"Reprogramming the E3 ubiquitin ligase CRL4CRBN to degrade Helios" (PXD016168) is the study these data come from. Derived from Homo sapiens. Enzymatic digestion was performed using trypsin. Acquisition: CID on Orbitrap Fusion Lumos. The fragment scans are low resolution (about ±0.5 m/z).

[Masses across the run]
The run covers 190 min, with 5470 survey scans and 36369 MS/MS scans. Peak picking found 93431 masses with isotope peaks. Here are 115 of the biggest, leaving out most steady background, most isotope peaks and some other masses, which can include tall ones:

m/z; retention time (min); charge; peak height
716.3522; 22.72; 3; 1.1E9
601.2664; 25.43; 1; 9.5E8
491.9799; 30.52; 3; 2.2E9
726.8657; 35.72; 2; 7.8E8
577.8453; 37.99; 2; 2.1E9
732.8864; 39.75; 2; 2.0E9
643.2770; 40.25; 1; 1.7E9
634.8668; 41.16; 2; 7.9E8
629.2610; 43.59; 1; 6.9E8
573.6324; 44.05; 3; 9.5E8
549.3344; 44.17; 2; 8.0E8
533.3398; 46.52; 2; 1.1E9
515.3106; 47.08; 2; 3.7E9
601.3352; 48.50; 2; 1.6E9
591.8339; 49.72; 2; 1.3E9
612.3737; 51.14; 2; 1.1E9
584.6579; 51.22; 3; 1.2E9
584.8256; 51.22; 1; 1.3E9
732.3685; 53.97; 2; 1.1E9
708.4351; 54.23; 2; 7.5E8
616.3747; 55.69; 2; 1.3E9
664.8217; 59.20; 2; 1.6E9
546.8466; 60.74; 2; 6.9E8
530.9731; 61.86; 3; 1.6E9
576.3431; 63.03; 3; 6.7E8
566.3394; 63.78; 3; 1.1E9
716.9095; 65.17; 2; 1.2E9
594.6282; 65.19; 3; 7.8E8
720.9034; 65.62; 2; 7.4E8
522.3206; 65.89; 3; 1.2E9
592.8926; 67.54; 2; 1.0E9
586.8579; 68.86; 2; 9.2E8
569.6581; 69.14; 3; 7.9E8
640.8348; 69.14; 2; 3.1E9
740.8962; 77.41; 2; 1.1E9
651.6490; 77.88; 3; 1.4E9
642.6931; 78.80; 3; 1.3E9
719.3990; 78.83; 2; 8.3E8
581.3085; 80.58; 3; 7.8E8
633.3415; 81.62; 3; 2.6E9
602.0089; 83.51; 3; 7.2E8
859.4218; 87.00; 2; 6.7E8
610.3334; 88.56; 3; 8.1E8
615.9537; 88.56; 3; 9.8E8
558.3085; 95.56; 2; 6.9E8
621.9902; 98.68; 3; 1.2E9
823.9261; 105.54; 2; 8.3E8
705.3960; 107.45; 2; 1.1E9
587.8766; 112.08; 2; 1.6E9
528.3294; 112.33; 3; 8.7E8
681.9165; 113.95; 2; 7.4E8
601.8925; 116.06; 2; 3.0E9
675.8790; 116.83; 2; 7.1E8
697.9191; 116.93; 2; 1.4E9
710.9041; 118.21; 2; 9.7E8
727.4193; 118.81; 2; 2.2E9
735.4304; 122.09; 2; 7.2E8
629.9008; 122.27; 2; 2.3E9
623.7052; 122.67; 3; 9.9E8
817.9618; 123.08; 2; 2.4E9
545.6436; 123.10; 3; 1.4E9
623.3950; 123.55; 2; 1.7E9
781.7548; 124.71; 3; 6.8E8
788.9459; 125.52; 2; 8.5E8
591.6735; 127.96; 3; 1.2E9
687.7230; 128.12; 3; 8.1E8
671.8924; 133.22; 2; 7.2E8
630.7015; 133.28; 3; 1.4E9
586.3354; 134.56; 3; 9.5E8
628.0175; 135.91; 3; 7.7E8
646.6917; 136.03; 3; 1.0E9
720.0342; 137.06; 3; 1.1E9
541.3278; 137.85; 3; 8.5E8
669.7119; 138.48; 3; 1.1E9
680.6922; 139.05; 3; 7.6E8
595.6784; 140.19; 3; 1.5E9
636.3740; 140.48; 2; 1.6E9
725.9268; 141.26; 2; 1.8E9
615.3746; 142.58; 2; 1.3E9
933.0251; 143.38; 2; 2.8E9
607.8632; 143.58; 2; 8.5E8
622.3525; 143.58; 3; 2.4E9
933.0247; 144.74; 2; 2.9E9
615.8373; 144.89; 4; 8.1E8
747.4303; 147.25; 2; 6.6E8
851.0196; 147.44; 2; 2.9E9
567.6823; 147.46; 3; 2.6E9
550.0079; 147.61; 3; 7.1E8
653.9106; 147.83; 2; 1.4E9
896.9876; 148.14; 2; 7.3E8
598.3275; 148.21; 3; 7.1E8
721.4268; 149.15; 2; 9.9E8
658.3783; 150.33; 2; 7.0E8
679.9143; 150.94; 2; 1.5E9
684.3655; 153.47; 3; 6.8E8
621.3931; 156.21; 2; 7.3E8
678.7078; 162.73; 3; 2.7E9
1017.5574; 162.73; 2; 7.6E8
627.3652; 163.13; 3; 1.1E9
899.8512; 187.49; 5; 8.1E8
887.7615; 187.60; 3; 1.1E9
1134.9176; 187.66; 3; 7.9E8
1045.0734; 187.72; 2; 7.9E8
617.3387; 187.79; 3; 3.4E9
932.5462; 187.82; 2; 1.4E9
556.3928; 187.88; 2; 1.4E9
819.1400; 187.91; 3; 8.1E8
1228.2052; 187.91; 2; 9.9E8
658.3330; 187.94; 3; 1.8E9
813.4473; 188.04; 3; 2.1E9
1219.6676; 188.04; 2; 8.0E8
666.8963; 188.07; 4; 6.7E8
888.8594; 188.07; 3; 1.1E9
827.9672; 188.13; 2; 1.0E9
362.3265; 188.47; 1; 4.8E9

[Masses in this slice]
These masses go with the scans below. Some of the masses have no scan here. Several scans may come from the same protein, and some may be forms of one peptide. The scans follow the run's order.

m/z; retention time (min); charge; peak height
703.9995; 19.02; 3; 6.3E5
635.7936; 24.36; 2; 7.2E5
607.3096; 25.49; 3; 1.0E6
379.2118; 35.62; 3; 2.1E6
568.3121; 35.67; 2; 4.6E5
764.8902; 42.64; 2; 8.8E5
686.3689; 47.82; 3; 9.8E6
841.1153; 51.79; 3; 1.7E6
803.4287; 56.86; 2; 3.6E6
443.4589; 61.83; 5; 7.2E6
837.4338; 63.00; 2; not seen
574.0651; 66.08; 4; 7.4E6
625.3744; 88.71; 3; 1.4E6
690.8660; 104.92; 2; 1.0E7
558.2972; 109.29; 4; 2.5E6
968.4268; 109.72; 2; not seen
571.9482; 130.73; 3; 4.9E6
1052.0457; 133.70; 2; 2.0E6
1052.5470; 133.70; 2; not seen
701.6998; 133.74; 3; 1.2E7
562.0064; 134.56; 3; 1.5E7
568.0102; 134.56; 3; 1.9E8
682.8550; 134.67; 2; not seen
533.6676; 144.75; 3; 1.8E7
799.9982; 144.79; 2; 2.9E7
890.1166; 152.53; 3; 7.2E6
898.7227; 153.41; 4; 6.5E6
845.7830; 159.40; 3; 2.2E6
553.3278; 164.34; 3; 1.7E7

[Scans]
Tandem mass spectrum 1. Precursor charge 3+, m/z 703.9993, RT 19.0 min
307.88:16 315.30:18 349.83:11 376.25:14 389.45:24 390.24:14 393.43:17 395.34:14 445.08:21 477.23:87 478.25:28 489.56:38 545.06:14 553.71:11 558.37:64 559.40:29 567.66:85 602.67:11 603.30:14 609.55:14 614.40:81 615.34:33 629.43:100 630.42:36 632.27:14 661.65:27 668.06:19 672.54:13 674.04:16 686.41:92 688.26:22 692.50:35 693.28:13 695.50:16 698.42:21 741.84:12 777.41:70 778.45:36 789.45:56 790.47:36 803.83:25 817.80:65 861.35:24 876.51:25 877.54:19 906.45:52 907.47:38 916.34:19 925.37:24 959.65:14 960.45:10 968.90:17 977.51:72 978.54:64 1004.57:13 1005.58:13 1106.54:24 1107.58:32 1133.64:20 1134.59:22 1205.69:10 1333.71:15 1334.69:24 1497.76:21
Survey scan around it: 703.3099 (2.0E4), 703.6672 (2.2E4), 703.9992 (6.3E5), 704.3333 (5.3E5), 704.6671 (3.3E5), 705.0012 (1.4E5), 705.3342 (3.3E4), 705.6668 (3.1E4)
Fragment matches:
m/z 390.24: y3 +QSR
m/z 477.23: y4 +S
m/z 614.40: y5 +H
m/z 307.88: y5 2+
m/z 777.41: y6 +Y
m/z 389.45: y6 2+
m/z 906.45: y7 +E
m/z 977.51: y8 +A
m/z 489.56: y8 2+
m/z 1106.54: y9 +E
m/z 553.71: y9 2+
m/z 661.65: y11 2+ +SQ
m/z 558.37: b4
m/z 629.43: b5 +A
m/z 789.45: b6 +C(+57.02)
m/z 876.51: b7 +S
m/z 1004.57: b8 +Q
m/z 1133.64: b9 +E
m/z 567.66: b9 2+
m/z 1333.71: b11 +AE
m/z 817.80: b13 2+ +YH
m/z 925.37: b15 2+ +SQ
m/z 968.90: b16 2+ +S
m/z 959.65: b16-H2O 2+
m/z 698.42: precursor-H2O 3+
m/z 478.25: y4 isotope
m/z 559.40: b4 isotope
m/z 615.34: y5 isotope
m/z 630.42: b5 isotope
m/z 778.45: y6 isotope
m/z 790.47: b6 isotope
m/z 907.47: y7 isotope
Peptide call: (+229.16)-ASGLAC(+57.02)SQEAEYHSQSR - 99%
Protein: Abnormal spindle-like microcephaly-associated protein (ASPM, Q8IZT6)

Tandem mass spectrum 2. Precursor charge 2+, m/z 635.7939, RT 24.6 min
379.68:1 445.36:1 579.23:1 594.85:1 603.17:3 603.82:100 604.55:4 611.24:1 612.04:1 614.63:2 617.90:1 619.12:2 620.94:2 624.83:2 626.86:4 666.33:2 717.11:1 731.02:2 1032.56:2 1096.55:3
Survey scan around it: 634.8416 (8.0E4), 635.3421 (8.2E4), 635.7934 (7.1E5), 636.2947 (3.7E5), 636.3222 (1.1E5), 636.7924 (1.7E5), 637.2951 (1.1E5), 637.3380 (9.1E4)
Fragment matches:
m/z 666.33: b4
m/z 1096.55: b8
m/z 626.86: precursor-H2O 2+
Peptide call: (+229.16)-SMMSPM(+15.99)ADR - 85%
Protein: Protein SON (SON, P18583)

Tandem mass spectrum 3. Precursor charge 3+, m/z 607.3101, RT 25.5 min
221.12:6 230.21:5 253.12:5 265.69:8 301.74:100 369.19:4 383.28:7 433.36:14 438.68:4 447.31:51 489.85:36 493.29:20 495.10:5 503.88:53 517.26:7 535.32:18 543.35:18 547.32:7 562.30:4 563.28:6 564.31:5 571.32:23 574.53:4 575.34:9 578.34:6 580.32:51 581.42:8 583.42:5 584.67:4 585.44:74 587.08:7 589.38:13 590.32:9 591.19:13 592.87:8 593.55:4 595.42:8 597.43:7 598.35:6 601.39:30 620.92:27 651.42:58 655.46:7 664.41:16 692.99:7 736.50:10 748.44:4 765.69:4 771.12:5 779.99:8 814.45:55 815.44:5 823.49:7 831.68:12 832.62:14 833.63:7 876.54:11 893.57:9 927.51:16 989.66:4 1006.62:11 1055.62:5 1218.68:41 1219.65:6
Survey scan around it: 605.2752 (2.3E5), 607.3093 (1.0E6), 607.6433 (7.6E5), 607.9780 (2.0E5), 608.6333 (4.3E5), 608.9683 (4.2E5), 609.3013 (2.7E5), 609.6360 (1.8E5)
Fragment matches:
m/z 493.29: y5
m/z 580.32: y6 +S
m/z 651.42: y7 +A
m/z 814.45: y8 +Y
m/z 927.51: y9 +L
m/z 1055.62: y10 +Q
m/z 1218.68: y11 +Y
m/z 301.74: b3 2+ +(+229.16)-RTD
m/z 383.28: b4 2+ +Y
m/z 893.57: b5 +Q
m/z 447.31: b5 2+
m/z 1006.62: b6 +L
m/z 503.88: b6 2+
m/z 585.44: b7 2+ +Y
m/z 620.92: b8 2+ +A
m/z 664.41: b9 2+ +S
m/z 692.99: b10 2+ +G
m/z 736.50: b11 2+ +S
m/z 779.99: b12 2+ +S
m/z 823.49: b13 2+ +S
m/z 562.30: y6-H2O
m/z 563.28: y6-NH3
m/z 748.44: b4-NH3
m/z 876.54: b5-NH3
m/z 989.66: b6-NH3
m/z 655.46: b9-H2O 2+
m/z 581.42: y6 isotope
m/z 815.44: y8 isotope
m/z 1219.65: y11 isotope
Peptide call: (+229.16)-RTDYQLYASGSSSR - 99%
Protein: TAF5-like RNA polymerase II p300/CBP-associated factor-associated factor 65 kDa subunit 5L (TAF5L, O75529)

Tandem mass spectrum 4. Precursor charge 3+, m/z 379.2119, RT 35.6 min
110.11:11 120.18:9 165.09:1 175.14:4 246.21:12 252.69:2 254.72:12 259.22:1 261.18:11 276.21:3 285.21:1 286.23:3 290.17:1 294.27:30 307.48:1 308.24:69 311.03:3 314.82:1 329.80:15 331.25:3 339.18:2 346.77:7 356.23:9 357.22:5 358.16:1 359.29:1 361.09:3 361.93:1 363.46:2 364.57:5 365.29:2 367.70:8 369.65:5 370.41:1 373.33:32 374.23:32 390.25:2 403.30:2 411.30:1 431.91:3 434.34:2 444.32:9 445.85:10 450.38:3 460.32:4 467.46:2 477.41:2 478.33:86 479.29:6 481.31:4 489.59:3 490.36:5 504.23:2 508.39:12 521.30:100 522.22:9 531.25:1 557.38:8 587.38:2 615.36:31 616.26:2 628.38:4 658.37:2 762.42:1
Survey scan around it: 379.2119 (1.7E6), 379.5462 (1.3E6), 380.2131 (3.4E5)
Fragment matches:
m/z 175.14: y1 +R
m/z 246.21: y2 +A
m/z 374.23: y3 +Q
m/z 521.30: y4 +F
m/z 261.18: y4 2+
m/z 658.37: y5 +H
m/z 329.80: y5 2+
m/z 331.25: b1 +(+229.16)-T
m/z 478.33: b2 +F
m/z 615.36: b3 +H
m/z 308.24: b3 2+
m/z 762.42: b4 +F
m/z 445.85: b5 2+ +Q
m/z 481.31: b6 2+ +A
m/z 356.23: y3-H2O
m/z 460.32: b2-H2O
m/z 450.38: a2
m/z 587.38: a3
m/z 373.33: precursor-H2O 3+
m/z 110.11: imm(H)
m/z 120.18: imm(F)
m/z 479.29: b2 isotope
m/z 522.22: y4 isotope
m/z 616.26: b3 isotope
Peptide call: (+229.16)-TFHFQAR - 99%
Protein: Oxysterol-binding protein-related protein 9 (OSBPL9, Q96SU4)

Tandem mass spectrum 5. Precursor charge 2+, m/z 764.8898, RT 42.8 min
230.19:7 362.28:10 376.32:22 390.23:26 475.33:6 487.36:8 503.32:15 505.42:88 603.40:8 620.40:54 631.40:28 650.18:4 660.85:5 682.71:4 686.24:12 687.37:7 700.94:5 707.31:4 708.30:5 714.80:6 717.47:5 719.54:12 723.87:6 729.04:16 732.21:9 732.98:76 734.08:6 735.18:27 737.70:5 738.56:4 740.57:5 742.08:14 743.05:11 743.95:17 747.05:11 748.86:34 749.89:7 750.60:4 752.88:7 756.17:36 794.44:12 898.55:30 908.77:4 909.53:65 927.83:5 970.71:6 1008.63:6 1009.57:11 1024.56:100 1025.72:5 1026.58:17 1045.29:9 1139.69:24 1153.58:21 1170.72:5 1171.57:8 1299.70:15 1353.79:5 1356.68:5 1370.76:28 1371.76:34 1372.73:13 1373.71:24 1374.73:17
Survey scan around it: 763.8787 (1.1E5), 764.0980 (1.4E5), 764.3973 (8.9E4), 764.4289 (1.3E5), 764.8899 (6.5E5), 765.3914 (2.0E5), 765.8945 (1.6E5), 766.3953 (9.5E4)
Fragment matches:
m/z 376.32: y1 +K(+229.16)
m/z 505.42: y2 +E
m/z 620.40: y3 +D
m/z 898.55: y5 +YD
m/z 1026.58: y6 +Q
m/z 1139.69: y7 +L
m/z 390.23: b1 +(+229.16)-C(+57.02)
m/z 503.32: b2 +L
m/z 631.40: b3 +Q
m/z 794.44: b4 +Y
m/z 909.53: b5 +D
m/z 1024.56: b6 +D
m/z 1153.58: b7 +E
m/z 487.36: y2-H2O
m/z 717.47: y4-H2O
m/z 1008.63: y6-H2O
m/z 1009.57: y6-NH3
m/z 362.28: a1
m/z 475.33: a2
m/z 756.17: precursor-H2O 2+
m/z 1025.72: b6 isotope
Peptide call: (+229.16)-C(+57.02)LQYDDEK(+229.16) - 99%
Protein: F-box/WD repeat-containing protein 11 (FBXW11, Q9UKB1)

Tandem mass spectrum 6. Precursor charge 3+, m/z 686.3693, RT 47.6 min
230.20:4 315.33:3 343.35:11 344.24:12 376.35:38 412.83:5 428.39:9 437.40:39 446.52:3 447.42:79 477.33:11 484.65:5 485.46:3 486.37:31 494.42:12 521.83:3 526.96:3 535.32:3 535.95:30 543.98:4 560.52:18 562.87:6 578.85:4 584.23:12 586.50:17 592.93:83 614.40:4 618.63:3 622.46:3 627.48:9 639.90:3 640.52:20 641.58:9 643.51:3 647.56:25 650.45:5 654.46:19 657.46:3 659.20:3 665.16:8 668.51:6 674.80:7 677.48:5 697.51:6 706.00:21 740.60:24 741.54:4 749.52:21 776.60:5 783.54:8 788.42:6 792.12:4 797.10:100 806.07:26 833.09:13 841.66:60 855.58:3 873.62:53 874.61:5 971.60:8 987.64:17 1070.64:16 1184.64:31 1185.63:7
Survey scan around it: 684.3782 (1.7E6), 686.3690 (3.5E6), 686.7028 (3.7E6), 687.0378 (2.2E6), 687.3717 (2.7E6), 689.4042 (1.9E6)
Fragment matches:
m/z 376.35: y1 +K(+229.16)
m/z 447.42: y2 +A
m/z 560.52: y3 +L
m/z 647.56: y4 +S
m/z 776.60: y5 +E
m/z 873.62: y6 +P
m/z 437.40: y6 2+
m/z 987.64: y7 +N
m/z 494.42: y7 2+
m/z 543.98: y8 2+ +V
m/z 659.20: y10 2+ +TE
m/z 971.60: b7
m/z 486.37: b7 2+
m/z 1070.64: b8 +V
m/z 535.95: b8 2+
m/z 1184.64: b9 +N
m/z 592.93: b9 2+
m/z 706.00: b11 2+ +PE
m/z 749.52: b12 2+ +S
m/z 806.07: b13 2+ +L
m/z 841.66: b14 2+ +A
m/z 855.58: y6-H2O
m/z 477.33: b7-H2O 2+
m/z 526.96: b8-H2O 2+
m/z 740.60: b12-H2O 2+
m/z 797.10: b13-H2O 2+
m/z 874.61: y6 isotope
m/z 1185.63: b9 isotope
Peptide call: (+229.16)-HSSEATEVNPESLAK(+229.16) - 99%
Protein: Zinc finger ZZ-type and EF-hand domain-containing protein 1 (ZZEF1, O43149)

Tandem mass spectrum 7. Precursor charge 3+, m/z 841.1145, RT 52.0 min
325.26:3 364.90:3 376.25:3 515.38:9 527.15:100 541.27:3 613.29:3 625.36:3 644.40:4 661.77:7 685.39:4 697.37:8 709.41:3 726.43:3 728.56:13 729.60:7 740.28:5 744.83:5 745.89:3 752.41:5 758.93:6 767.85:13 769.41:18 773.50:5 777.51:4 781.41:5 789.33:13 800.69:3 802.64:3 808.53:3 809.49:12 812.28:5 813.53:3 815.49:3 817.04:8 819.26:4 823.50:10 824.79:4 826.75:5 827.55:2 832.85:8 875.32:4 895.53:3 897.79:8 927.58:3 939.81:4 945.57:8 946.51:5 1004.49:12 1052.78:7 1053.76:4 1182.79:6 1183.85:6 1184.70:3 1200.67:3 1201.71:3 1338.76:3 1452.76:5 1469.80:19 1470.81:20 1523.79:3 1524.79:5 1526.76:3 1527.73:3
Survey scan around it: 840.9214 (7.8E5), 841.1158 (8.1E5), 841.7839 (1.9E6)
Fragment matches:
m/z 728.56: y5
m/z 364.90: y5 2+
m/z 527.15: y8 2+ +PAR
m/z 789.33: y14 2+
m/z 939.81: y17 2+ +EAT
m/z 1004.49: y18 2+ +E
m/z 515.38: b3 +(+229.16)-GLD
m/z 644.40: b4 +E
m/z 773.50: b5 +E
m/z 945.57: b7 +AT
m/z 1200.67: b10 +PGT
m/z 1469.80: b13 +PGD
m/z 927.58: b7-H2O
m/z 726.43: b13-H2O 2+
m/z 729.60: y5 isotope
m/z 946.51: b7 isotope
m/z 1470.81: b13 isotope
Peptide call: (+229.16)-GLDEEATPGTPGDPARPPASK(+229.16) - 99%
Protein: Cytoplasmic tRNA 2-thiolation protein 1 (CTU1, Q7Z7A3)

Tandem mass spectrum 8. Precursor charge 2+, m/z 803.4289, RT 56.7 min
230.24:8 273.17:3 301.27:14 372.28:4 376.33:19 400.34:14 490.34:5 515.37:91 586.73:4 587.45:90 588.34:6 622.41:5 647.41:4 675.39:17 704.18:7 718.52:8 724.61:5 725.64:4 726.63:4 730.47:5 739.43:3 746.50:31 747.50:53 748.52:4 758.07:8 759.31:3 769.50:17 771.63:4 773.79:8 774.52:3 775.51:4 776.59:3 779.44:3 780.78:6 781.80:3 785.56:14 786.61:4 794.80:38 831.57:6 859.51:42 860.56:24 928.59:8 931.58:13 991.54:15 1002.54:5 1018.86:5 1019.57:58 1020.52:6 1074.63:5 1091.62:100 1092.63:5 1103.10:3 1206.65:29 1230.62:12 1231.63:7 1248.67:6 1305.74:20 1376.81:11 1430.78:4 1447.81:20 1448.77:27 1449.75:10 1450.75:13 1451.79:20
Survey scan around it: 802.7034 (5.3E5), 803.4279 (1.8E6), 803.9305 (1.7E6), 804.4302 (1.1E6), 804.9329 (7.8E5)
Fragment matches:
m/z 376.33: y1 +K(+229.16)
m/z 490.34: y2 +N
m/z 587.45: y3 +P
m/z 747.50: y4 +C(+57.02)
m/z 860.56: y5 +L
m/z 931.58: y6 +A
m/z 1091.62: y7 +C(+57.02)
m/z 1206.65: y8 +D
m/z 1305.74: y9 +V
m/z 301.27: b1 +(+229.16)-A
m/z 400.34: b2 +V
m/z 515.37: b3 +D
m/z 675.39: b4 +C(+57.02)
m/z 746.50: b5 +A
m/z 859.51: b6 +L
m/z 1019.57: b7 +C(+57.02)
m/z 1230.62: b9 +PN
m/z 730.47: y4-NH3
m/z 1074.63: y7-NH3
m/z 1002.54: b7-NH3
m/z 273.17: a1
m/z 372.28: a2
m/z 647.41: a4
m/z 718.52: a5
m/z 831.57: a6
m/z 991.54: a7
m/z 794.80: precursor-H2O 2+
m/z 588.34: y3 isotope
m/z 748.52: y4 isotope
m/z 1020.52: b7 isotope
m/z 1092.63: y7 isotope
m/z 1231.63: b9 isotope
Peptide call: (+229.16)-AVDC(+57.02)ALC(+57.02)PNK(+229.16) - 99%
Protein: Peregrin (BRPF1, P55201)

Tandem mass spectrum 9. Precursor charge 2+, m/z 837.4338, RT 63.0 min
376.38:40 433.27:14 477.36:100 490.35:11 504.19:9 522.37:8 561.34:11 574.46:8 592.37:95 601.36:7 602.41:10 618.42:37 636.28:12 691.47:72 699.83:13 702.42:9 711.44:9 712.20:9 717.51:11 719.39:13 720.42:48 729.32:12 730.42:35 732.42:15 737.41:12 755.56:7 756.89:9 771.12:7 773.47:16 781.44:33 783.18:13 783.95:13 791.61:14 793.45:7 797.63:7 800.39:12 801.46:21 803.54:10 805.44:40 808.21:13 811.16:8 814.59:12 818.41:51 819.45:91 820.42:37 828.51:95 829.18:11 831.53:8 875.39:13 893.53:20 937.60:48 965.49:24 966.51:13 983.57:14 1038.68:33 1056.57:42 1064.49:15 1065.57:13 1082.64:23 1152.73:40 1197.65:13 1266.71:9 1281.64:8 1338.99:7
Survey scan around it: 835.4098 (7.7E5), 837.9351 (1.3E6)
Fragment matches:
m/z 376.38: y1 +K(+229.16)
m/z 477.36: y2 +T
m/z 592.37: y3 +D
m/z 691.47: y4 +V
m/z 937.60: y6 +VF
m/z 1038.68: y7 +T
m/z 1152.73: y8 +N
m/z 720.42: y11 2+ +TGE
m/z 522.37: b5
m/z 636.28: b6 +N
m/z 737.41: b7 +T
m/z 983.57: b9 +VF
m/z 1082.64: b10 +V
m/z 1197.65: b11 +D
m/z 574.46: y3-H2O
m/z 504.19: b5-H2O
m/z 719.39: b7-H2O
m/z 818.41: b8-H2O
m/z 819.45: b8-NH3
m/z 965.49: b9-H2O
m/z 1064.49: b10-H2O
m/z 1281.64: b12-NH3 or y9
m/z 828.51: precursor-H2O 2+
m/z 820.42: b8-NH3 isotope
Peptide call: YATGENTVFVDTK(+229.16) - 99%
Protein: Oxysterol-binding protein-related protein 9 (OSBPL9, Q96SU4)

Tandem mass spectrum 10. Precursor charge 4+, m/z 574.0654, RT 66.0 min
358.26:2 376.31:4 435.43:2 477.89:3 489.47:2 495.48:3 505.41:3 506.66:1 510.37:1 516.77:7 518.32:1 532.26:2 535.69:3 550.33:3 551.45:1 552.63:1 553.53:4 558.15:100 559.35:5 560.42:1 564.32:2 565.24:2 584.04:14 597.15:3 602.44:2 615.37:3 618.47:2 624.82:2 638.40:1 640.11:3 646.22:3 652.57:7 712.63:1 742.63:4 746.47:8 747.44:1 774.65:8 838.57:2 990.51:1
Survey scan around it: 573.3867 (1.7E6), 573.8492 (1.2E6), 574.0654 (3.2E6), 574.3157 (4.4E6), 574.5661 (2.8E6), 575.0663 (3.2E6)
Fragment matches:
m/z 376.31: y1 +K(+229.16)
m/z 489.47: y2 +I
m/z 477.89: y6 2+
m/z 535.69: y7 2+ +D
m/z 584.04: y8 2+ +P
m/z 652.57: y9 2+ +H
m/z 774.65: y11 2+ +PM(+15.99)
m/z 615.37: b3 +(+229.16)-QPC(+57.02)
m/z 746.47: b4 +M
m/z 564.32: b7 2+ +PM(+15.99)H
m/z 747.44: b4 isotope
Peptide call: (+229.16)-QPC(+57.02)MPM(+15.99)HPDRPLVIK(+229.16) - 85%; or (+229.16)-QPC(+57.02)M(+15.99)PMHPDRPLVIK(+229.16) - 10%
Localization is not certain.
Protein: Signal transducer and activator of transcription 3 (STAT3, P40763)

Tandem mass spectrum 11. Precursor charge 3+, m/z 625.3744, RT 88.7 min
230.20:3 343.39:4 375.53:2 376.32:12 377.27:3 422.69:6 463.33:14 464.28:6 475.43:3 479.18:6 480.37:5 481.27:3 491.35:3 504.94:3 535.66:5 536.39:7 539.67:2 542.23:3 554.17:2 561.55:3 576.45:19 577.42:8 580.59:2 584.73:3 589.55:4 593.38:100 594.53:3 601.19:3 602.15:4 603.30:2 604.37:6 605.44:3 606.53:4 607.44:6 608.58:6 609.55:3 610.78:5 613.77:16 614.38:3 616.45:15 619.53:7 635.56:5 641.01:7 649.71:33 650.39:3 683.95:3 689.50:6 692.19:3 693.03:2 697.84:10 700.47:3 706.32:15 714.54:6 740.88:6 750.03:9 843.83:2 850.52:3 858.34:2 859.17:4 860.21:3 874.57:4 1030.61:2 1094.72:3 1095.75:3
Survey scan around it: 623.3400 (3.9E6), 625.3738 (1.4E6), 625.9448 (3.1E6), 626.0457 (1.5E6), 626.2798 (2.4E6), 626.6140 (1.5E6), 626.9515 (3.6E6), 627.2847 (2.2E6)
Fragment matches:
m/z 376.32: y1 +K(+229.16)
m/z 463.33: y2 +S
m/z 576.45: y3 +L
m/z 689.50: y4 +L
m/z 1030.61: y7 +LNN
m/z 697.84: y10 2+ +PHE
m/z 343.39: b1 +(+229.16)-L
m/z 714.54: b4 +HPH
m/z 649.71: b9 2+
m/z 706.32: b10 2+ +L
m/z 377.27: y1 isotope
m/z 464.28: y2 isotope
Peptide call: (+229.16)-LHPHELNNLLSK(+229.16) via the M+1 peak - 90%; or (+229.16)-LHPHELNN(+0.98)LLSK(+229.16) - 10%
The extra dalton could be deamidation or an isotope peak.
Protein: TATA-binding protein-associated factor 172 (BTAF1, O14981)

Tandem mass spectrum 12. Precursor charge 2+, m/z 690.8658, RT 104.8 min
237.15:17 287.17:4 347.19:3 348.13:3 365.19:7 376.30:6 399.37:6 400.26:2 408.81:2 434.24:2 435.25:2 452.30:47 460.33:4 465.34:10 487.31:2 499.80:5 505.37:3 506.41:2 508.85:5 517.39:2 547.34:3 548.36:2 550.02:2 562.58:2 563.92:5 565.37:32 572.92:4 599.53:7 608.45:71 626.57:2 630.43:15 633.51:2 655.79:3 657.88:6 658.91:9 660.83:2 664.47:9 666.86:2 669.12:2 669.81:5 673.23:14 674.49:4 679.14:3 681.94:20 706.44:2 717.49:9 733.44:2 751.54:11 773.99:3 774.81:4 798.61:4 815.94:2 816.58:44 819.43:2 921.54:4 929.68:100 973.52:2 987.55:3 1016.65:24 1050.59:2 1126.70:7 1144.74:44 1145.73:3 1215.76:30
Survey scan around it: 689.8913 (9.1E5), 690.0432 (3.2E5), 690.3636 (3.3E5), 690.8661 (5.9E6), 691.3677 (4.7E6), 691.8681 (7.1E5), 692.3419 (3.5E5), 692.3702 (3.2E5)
Fragment matches:
m/z 237.15: y2 +AM(+15.99)
m/z 365.19: y3 +Q
m/z 452.30: y4 +S
m/z 565.37: y5 +L
m/z 664.47: y6 +V
m/z 751.54: y7 +S
m/z 921.54: y9 +GL
m/z 1050.59: y10 +E
m/z 460.33: b2 +(+229.16)-TE
m/z 517.39: b3 +G
m/z 630.43: b4 +L
m/z 717.49: b5 +S
m/z 816.58: b6 +V
m/z 929.68: b7 +L
m/z 1016.65: b8 +S
m/z 1144.74: b9 +Q
m/z 1215.76: b10 +A
m/z 347.19: y3-H2O
m/z 434.24: y4-H2O
m/z 435.25: y4-NH3
m/z 547.34: y5-H2O
m/z 733.44: y7-H2O
m/z 798.61: b6-H2O
m/z 1126.70: b9-H2O
m/z 681.94: precursor-H2O 2+
m/z 1145.73: b9 isotope
Peptide call: (+229.16)-TEGLSVLSQAM(+15.99) - 99%
Protein: Eukaryotic translation initiation factor 2 subunit 1 (EIF2S1, P05198)

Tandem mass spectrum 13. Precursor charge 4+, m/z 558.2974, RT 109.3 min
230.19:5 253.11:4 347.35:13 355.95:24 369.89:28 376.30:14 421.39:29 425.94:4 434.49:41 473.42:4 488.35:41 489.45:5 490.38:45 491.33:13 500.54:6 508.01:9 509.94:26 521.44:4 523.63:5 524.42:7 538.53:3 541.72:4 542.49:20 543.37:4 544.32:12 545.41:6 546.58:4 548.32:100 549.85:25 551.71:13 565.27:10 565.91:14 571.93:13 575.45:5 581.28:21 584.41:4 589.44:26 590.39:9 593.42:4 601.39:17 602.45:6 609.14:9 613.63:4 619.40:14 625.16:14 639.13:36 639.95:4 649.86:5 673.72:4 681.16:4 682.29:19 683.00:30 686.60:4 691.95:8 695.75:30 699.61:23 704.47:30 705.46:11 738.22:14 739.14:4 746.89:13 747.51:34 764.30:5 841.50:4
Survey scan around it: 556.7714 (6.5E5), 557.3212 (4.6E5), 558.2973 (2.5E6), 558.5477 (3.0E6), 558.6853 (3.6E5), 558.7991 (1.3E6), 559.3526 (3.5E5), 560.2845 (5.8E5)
Fragment matches:
m/z 376.30: y1 +K(+229.16)
m/z 490.38: y2 +N
m/z 589.44: y3 +V
m/z 704.47: y4 +D
m/z 841.50: y5 +H
m/z 421.39: y5 2+
m/z 609.14: y8 2+ +DFI
m/z 682.29: y9 2+ +F
m/z 746.89: y10 2+ +E
m/z 544.32: b3 +(+229.16)-SLN
m/z 601.39: b4 +G
m/z 369.89: b5 2+ +H
m/z 434.49: b6 2+ +E
m/z 508.01: b7 2+ +F
m/z 565.27: b8 2+ +D
m/z 639.13: b9 2+ +F
m/z 695.75: b10 2+ +I
m/z 509.94: b11 3+ +H
m/z 548.32: b12 3+ +D
m/z 581.28: b13 3+ +V
m/z 584.41: b4-NH3
m/z 491.33: y2 isotope
m/z 545.41: b3 isotope
m/z 590.39: y3 isotope
m/z 602.45: b4 isotope
m/z 705.46: y4 isotope
Peptide call: (+229.16)-SLNGHEFDFIHDVNK(+229.16) - 99%
Protein: Lactadherin (MFGE8, Q08431)

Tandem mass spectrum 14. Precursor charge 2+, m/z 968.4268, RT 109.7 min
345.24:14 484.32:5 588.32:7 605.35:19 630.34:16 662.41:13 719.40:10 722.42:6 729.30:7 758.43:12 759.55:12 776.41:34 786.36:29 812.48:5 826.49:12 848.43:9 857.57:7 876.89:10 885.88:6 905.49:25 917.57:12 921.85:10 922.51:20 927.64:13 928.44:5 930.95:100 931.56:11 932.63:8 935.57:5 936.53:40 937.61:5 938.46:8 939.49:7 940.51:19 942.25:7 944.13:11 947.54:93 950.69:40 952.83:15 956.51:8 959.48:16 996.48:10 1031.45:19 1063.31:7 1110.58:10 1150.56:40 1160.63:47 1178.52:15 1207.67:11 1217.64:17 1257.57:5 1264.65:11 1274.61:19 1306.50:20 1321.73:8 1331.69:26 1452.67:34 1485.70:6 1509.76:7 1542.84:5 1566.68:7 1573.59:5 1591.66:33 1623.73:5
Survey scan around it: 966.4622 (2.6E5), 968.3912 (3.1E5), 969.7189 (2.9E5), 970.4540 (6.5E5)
Fragment matches: none
Peptide call: no confident match

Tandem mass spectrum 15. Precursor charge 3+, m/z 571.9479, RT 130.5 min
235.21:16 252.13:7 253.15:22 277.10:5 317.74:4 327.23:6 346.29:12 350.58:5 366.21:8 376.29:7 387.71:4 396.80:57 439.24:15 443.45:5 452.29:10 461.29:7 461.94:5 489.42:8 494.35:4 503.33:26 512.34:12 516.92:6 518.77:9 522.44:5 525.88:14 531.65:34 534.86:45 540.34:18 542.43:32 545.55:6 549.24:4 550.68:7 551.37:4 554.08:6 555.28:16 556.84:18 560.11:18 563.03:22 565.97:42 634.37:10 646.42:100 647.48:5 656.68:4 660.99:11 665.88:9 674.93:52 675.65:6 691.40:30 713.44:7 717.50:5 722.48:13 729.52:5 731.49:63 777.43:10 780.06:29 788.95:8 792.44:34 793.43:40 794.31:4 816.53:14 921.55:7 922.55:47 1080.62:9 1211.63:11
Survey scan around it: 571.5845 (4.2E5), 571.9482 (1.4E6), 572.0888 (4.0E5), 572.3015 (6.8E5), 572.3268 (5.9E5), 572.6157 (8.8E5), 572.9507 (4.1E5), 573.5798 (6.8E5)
Fragment matches:
m/z 253.15: y2 +PH
m/z 366.21: y3 +I
m/z 252.13: y4 2+ +H
m/z 634.37: y5 +M
m/z 317.74: y5 2+
m/z 691.40: y6 +G
m/z 346.29: y6 2+
m/z 792.44: y7 +T
m/z 396.80: y7 2+
m/z 921.55: y8 +E
m/z 461.29: y8 2+
m/z 534.86: y9 2+ +F
m/z 646.42: b4
m/z 793.43: b5 +F
m/z 922.55: b6 +E
m/z 512.34: b7 2+ +T
m/z 1080.62: b8 +G
m/z 1211.63: b9 +M
m/z 674.93: b10 2+ +H
m/z 731.49: b11 2+ +I
m/z 780.06: b12 2+ +P
m/z 235.21: y2-H2O
m/z 387.71: y7-H2O 2+
m/z 525.88: y9-H2O 2+
m/z 665.88: b10-H2O 2+
m/z 722.48: b11-H2O 2+
m/z 452.29: y8-H2O 2+ or y12 3+
m/z 503.33: y4 or a3
m/z 565.97: precursor-H2O 3+
m/z 647.48: b4 isotope
m/z 794.31: b5 isotope
Peptide call: (+229.16)-MGIDFETGMHIPH - 99%
Protein: Peregrin (BRPF1, P55201)

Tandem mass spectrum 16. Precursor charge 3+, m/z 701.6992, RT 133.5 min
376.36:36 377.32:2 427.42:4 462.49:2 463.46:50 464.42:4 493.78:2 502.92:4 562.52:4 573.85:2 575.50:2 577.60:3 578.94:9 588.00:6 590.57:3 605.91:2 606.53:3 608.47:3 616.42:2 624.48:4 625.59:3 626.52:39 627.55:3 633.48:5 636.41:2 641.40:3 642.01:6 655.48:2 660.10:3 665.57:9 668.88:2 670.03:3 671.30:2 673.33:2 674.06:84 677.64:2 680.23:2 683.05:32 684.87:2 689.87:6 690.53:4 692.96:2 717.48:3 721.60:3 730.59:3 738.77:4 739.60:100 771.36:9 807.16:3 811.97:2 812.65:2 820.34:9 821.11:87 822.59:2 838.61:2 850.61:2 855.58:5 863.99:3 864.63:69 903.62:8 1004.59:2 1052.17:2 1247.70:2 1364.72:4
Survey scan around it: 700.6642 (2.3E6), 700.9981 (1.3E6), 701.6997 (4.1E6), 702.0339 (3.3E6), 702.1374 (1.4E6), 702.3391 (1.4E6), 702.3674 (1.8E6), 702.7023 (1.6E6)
Fragment matches:
m/z 376.36: y1 +K(+229.16)
m/z 463.46: y2 +S
m/z 626.52: y3 +Y
m/z 739.60: y4 +L
m/z 838.61: y5 +V
m/z 616.42: b4
m/z 717.48: b5 +T
m/z 903.62: b6 +W
m/z 1004.59: b7 +T
m/z 502.92: b7 2+
m/z 633.48: b9 2+ +C(+57.02)T
m/z 1364.72: b10 +V
m/z 683.05: b10 2+
m/z 821.11: b12 2+ +LY
m/z 864.63: b13 2+ +S
m/z 608.47: y3-H2O
m/z 721.60: y4-H2O
m/z 573.85: b8-H2O 2+
m/z 1247.70: b9-H2O
m/z 674.06: b10-H2O 2+
m/z 855.58: b13-H2O 2+
m/z 771.36: y11-H2O 2+ or y11-NH3 2+
m/z 377.32: y1 isotope
m/z 464.42: y2 isotope
m/z 627.55: y3 isotope
Peptide call: (+229.16)-GEEATWTC(+57.02)TVLYSK(+229.16) - 99%
Protein: U3 small nucleolar RNA-associated protein 25 homolog (UTP25, Q68CQ4)

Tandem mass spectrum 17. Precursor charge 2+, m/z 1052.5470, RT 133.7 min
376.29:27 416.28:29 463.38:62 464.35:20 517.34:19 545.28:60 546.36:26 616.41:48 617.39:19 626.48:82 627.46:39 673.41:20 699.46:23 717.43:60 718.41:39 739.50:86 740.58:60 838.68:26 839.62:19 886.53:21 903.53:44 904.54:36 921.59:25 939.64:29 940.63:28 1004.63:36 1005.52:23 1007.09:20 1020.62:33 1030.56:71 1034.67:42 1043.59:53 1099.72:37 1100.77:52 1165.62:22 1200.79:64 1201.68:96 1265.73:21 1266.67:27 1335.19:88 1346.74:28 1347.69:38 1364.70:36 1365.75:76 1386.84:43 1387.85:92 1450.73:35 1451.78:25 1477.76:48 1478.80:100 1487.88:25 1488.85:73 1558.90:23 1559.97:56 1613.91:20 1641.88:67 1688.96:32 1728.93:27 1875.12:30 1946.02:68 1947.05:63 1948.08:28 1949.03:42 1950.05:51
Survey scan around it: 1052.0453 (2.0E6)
Fragment matches:
m/z 376.29: y1 +K(+229.16)
m/z 463.38: y2 +S
m/z 626.48: y3 +Y
m/z 739.50: y4 +L
m/z 838.68: y5 +V
m/z 939.64: y6 +T
m/z 1099.72: y7 +C(+57.02)
m/z 1200.79: y8 +T
m/z 1386.84: y9 +W
m/z 1487.88: y10 +T
m/z 1558.90: y11 +A
m/z 416.28: b2 +(+229.16)-GE
m/z 545.28: b3 +E
m/z 616.41: b4 +A
m/z 717.43: b5 +T
m/z 903.53: b6 +W
m/z 1004.63: b7 +T
m/z 1265.73: b9 +C(+57.02)T
m/z 1364.70: b10 +V
m/z 1477.76: b11 +L
m/z 921.59: y6-H2O
m/z 699.46: b5-H2O
m/z 886.53: b6-NH3
m/z 1346.74: b10-H2O
m/z 517.34: a3
m/z 464.35: y2 isotope
m/z 546.36: b3 isotope
m/z 617.39: b4 isotope
m/z 627.46: y3 isotope
m/z 1005.52: b7 isotope
Peptide call: (+229.16)-GEEATWTC(+57.02)TVLYSK(+229.16) via the M+1 peak - 99%
Protein: U3 small nucleolar RNA-associated protein 25 homolog (UTP25, Q68CQ4)

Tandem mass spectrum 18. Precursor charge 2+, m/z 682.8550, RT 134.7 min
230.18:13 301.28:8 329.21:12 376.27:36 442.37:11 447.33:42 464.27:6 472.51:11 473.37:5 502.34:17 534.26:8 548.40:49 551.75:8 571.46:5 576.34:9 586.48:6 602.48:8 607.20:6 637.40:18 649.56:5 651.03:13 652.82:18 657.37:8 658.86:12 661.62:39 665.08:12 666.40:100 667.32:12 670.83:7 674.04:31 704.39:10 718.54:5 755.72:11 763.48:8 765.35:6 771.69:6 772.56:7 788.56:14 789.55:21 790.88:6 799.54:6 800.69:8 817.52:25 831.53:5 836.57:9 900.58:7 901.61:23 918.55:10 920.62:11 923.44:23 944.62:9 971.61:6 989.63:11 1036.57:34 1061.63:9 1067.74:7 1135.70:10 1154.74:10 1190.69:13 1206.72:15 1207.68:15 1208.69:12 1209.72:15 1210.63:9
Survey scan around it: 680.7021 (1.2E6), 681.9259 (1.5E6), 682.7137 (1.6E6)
Fragment matches:
m/z 464.27: y3 +C(+57.02)ER
m/z 763.48: y5 +WL
m/z 923.44: y6 +C(+57.02)
m/z 1036.57: y7 +I
m/z 329.21: b1 +(+229.16)-V
m/z 442.37: b2 +I
m/z 602.48: b3 +C(+57.02)
m/z 788.56: b4 +W
m/z 901.61: b5 +L
m/z 1061.63: b6 +C(+57.02)
m/z 1190.69: b7 +E
m/z 301.28: a1
m/z 674.04: precursor-H2O 2+
Peptide call: (+229.16)-VIC(+57.02)WLC(+57.02)ER - 99%
Protein: Tripartite motif-containing protein 5 (TRIM5, Q9C035) (or a close relative)

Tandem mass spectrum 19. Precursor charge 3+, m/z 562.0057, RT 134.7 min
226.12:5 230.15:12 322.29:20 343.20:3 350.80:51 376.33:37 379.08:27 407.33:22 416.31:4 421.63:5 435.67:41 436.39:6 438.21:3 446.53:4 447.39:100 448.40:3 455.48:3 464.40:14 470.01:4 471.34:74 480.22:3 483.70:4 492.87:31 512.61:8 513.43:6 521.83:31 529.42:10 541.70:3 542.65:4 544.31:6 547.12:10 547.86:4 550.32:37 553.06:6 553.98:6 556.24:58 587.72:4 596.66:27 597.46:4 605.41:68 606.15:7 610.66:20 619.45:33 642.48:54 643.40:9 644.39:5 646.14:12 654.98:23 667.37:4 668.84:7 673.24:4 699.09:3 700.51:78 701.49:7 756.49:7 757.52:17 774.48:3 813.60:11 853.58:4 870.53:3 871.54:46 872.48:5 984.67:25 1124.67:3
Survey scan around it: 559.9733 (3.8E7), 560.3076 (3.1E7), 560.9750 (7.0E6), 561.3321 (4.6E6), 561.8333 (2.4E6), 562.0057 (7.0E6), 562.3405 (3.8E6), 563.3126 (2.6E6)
Fragment matches:
m/z 322.29: y5 2+
m/z 464.40: y9 2+
m/z 343.20: b1 +(+229.16)-L
m/z 756.49: b4 +REQ
m/z 379.08: b4 2+
m/z 407.33: y7 2+ or b5 2+
m/z 435.67: y8 2+ or b6 2+
m/z 471.34: a2 or b7 2+
m/z 813.60: y7 or b5
Peptide call: (+229.16)-LREQGGAVLRQAR via the M+1 peak - 98%
Protein: Peregrin (BRPF1, P55201)

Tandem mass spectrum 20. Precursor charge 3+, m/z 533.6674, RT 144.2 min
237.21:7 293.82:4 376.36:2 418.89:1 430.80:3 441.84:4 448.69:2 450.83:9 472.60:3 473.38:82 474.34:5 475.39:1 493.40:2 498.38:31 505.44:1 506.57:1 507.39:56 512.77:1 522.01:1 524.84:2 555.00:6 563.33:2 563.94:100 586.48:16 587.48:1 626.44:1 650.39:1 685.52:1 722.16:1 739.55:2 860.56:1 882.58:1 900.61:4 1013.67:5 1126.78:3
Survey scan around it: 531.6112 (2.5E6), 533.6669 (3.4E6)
Fragment matches:
m/z 376.36: y1 +K(+229.16)
m/z 586.48: y3 +LP
m/z 293.82: y3 2+
m/z 685.52: b4
m/z 900.61: b6 +NT
m/z 450.83: b6 2+
m/z 1013.67: b7 +L
m/z 507.39: b7 2+
m/z 441.84: b6-H2O 2+
m/z 498.38: b7-H2O 2+
m/z 473.38: y2 or b2
m/z 563.94: y8 2+ or b8 2+
m/z 587.48: y3 isotope
Peptide call: (+229.16)-QDVINTLLPK(+229.16) - 99%
Protein: TATA-binding protein-associated factor 172 (BTAF1, O14981)

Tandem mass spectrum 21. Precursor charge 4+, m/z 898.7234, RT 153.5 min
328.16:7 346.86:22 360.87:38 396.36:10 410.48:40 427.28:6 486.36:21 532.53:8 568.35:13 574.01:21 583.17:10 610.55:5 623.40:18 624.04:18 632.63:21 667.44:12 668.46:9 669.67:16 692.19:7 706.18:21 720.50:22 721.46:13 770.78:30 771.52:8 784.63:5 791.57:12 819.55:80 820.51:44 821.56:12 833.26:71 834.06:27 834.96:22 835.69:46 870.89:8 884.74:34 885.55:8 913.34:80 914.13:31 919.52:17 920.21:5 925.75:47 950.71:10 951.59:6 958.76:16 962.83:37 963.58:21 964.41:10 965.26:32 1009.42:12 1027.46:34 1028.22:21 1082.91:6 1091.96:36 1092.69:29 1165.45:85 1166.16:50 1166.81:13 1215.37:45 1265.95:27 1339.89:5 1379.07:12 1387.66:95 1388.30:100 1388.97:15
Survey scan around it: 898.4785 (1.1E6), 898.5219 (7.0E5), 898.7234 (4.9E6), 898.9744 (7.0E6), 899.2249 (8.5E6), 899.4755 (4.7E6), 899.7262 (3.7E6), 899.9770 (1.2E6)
Fragment matches:
m/z 568.35: y5
m/z 667.44: y6 +V
m/z 669.67: y10 2+
m/z 784.63: y12 2+ +TE
m/z 833.26: y13 2+ +P
m/z 913.34: y14 2+ +C(+57.02)
m/z 962.83: y15 2+ +V
m/z 1027.46: y16 2+ +E
m/z 1091.96: y17 2+ +E
m/z 1165.45: y18 2+ +F
m/z 1387.66: y22 2+
m/z 486.36: b3 +(+229.16)-QAG
m/z 720.50: b5 +PH
m/z 360.87: b5 2+
m/z 819.55: b6 +V
m/z 410.48: b6 2+
m/z 532.53: b8 2+ +PF
m/z 632.63: b10 2+ +TV
m/z 706.18: b11 2+ +F
m/z 770.78: b12 2+ +E
m/z 884.74: b14 2+ +EV
m/z 791.57: a6
m/z 583.17: b4 or b9 2+
m/z 721.46: b5 isotope
m/z 820.51: b6 isotope
Peptide call: (+229.16)-QAGPHVPFTVFEEVC(+57.02)PTESK(+229.16)PEVPQAPR - 99%
Protein: Separin (ESPL1, Q14674)

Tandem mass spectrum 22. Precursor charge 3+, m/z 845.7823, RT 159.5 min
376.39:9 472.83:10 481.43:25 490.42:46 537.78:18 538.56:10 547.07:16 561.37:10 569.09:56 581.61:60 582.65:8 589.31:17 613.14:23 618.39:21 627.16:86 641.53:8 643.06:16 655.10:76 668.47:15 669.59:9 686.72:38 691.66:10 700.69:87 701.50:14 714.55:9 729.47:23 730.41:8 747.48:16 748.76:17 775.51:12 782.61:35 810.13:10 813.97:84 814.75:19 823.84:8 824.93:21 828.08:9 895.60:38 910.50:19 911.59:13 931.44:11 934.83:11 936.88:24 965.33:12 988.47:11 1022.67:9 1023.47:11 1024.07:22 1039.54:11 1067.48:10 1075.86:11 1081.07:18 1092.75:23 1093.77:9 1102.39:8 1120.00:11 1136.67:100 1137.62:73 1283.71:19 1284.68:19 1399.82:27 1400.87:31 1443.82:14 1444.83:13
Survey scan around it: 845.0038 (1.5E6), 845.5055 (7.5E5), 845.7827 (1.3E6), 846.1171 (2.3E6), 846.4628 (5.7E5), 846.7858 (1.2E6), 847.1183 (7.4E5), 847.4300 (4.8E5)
Fragment matches:
m/z 376.39: y1 +K(+229.16)
m/z 490.42: y2 +N
m/z 561.37: y3 +A
m/z 618.39: y4 +G
m/z 747.48: y5 +T(+27.99)
m/z 910.50: y6 +Y
m/z 1039.54: y7 +E
m/z 1136.67: y8 +P
m/z 569.09: y8 2+
m/z 1283.71: y9 +F
m/z 1443.82: y10 +C(+57.02)
m/z 934.83: y14 2+
m/z 581.61: b3 +(+229.16)-ITH
m/z 668.47: b4 +S
m/z 1092.75: b8
m/z 547.07: b8 2+
m/z 627.16: b9 2+ +C(+57.02)
m/z 1399.82: b10 +F
m/z 700.69: b10 2+
m/z 1023.47: b16 2+
m/z 729.47: y5-H2O
m/z 691.66: b10-H2O 2+
m/z 582.65: b3 isotope
m/z 730.41: y5-H2O isotope
m/z 911.59: y6 isotope
m/z 1093.77: b8 isotope
m/z 1137.62: y8 isotope
m/z 1284.68: y9 isotope
m/z 1444.83: y10 isotope
Peptide call: (+229.16)-ITHSPLTIC(+57.02)FPEYT(+27.99)GANK(+229.16) - 90%
Protein: Guanine nucleotide-binding protein G(i) subunit alpha-2 (GNAI2, P04899)

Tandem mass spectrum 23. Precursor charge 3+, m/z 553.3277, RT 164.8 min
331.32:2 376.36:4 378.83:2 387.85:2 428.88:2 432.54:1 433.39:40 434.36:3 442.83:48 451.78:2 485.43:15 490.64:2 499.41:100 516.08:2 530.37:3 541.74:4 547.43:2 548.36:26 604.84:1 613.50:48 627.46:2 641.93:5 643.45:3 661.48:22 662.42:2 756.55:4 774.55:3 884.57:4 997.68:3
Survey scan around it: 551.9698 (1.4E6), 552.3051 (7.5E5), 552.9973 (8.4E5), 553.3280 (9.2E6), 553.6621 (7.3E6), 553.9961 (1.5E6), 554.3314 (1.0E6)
Fragment matches:
m/z 376.36: y1 +K(+229.16)
m/z 433.39: y2 +G
m/z 548.36: y3 +D
m/z 661.48: y4 +L
m/z 774.55: y5 +L
m/z 627.46: b3 +(+229.16)-HFL
m/z 756.55: b4 +E
m/z 884.57: b5 +Q
m/z 442.83: b5 2+
m/z 997.68: b6 +L
m/z 499.41: b6 2+
m/z 613.50: b8 2+ +LD
m/z 641.93: b9 2+ +G
m/z 530.37: y3-H2O
m/z 643.45: y4-H2O
m/z 434.36: y2 isotope
m/z 662.42: y4 isotope
Peptide call: (+229.16)-HFLEQLLDGK(+229.16) - 99%
Protein: TATA-binding protein-associated factor 172 (BTAF1, O14981)

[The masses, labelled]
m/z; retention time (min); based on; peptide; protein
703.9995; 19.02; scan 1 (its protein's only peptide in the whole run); (+229.16)-ASGLAC(+57.02)SQEAEYHSQSR; ASPM (rests on one peptide)
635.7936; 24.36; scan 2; (+229.16)-SMMSPM(+15.99)ADR; SON
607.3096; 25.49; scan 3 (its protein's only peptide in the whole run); (+229.16)-RTDYQLYASGSSSR; TAF5L (rests on one peptide)
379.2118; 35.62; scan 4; (+229.16)-TFHFQAR; OSBPL9
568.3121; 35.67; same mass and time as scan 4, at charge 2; (+229.16)-TFHFQAR; OSBPL9
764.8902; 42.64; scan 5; (+229.16)-C(+57.02)LQYDDEK(+229.16); FBXW11
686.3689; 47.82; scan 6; (+229.16)-HSSEATEVNPESLAK(+229.16); ZZEF1
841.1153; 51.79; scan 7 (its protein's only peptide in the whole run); (+229.16)-GLDEEATPGTPGDPARPPASK(+229.16); CTU1 (rests on one peptide)
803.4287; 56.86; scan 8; (+229.16)-AVDC(+57.02)ALC(+57.02)PNK(+229.16); BRPF1
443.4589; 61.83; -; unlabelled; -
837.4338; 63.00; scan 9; YATGENTVFVDTK(+229.16); OSBPL9
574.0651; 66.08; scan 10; (+229.16)-QPC(+57.02)MPM(+15.99)HPDRPLVIK(+229.16) (site uncertain); STAT3
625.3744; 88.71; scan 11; (+229.16)-LHPHELNNLLSK(+229.16) via the M+1 peak; BTAF1
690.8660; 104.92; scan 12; (+229.16)-TEGLSVLSQAM(+15.99); EIF2S1
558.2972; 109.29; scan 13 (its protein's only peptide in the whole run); (+229.16)-SLNGHEFDFIHDVNK(+229.16); MFGE8 (rests on one peptide)
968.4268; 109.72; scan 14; unlabelled; -
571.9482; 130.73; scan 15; (+229.16)-MGIDFETGMHIPH; BRPF1
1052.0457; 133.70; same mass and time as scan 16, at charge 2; (+229.16)-GEEATWTC(+57.02)TVLYSK(+229.16); UTP25
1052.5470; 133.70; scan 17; (+229.16)-GEEATWTC(+57.02)TVLYSK(+229.16) via the M+1 peak; UTP25
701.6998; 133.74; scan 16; (+229.16)-GEEATWTC(+57.02)TVLYSK(+229.16); UTP25
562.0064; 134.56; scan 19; (+229.16)-LREQGGAVLRQAR via the M+1 peak; BRPF1
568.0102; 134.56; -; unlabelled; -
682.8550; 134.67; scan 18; (+229.16)-VIC(+57.02)WLC(+57.02)ER; TRIM5 (or a close relative)
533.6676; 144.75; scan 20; (+229.16)-QDVINTLLPK(+229.16); BTAF1
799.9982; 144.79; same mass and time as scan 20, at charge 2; (+229.16)-QDVINTLLPK(+229.16); BTAF1
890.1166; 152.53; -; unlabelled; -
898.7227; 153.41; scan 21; (+229.16)-QAGPHVPFTVFEEVC(+57.02)PTESK(+229.16)PEVPQAPR; ESPL1
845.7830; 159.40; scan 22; (+229.16)-ITHSPLTIC(+57.02)FPEYT(+27.99)GANK(+229.16); GNAI2
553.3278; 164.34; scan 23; (+229.16)-HFLEQLLDGK(+229.16); BTAF1

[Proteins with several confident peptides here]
- Scans 4 and 9: 2 peptides of Oxysterol-binding protein-related protein 9 (OSBPL9, Q96SU4). These scans cover residues 76-82 and 633-645 of its 736 residues.
- Scans 8, 15 and 19: 3 peptides of Peregrin (BRPF1, P55201). These scans cover residues 327-336, 721-733 and 739-751 of its 1214 residues.
- Scans 11, 20 and 23: 3 peptides of TATA-binding protein-associated factor 172 (BTAF1, O14981). These scans cover residues 35-46, 421-430 and 1242-1251 of its 1849 residues.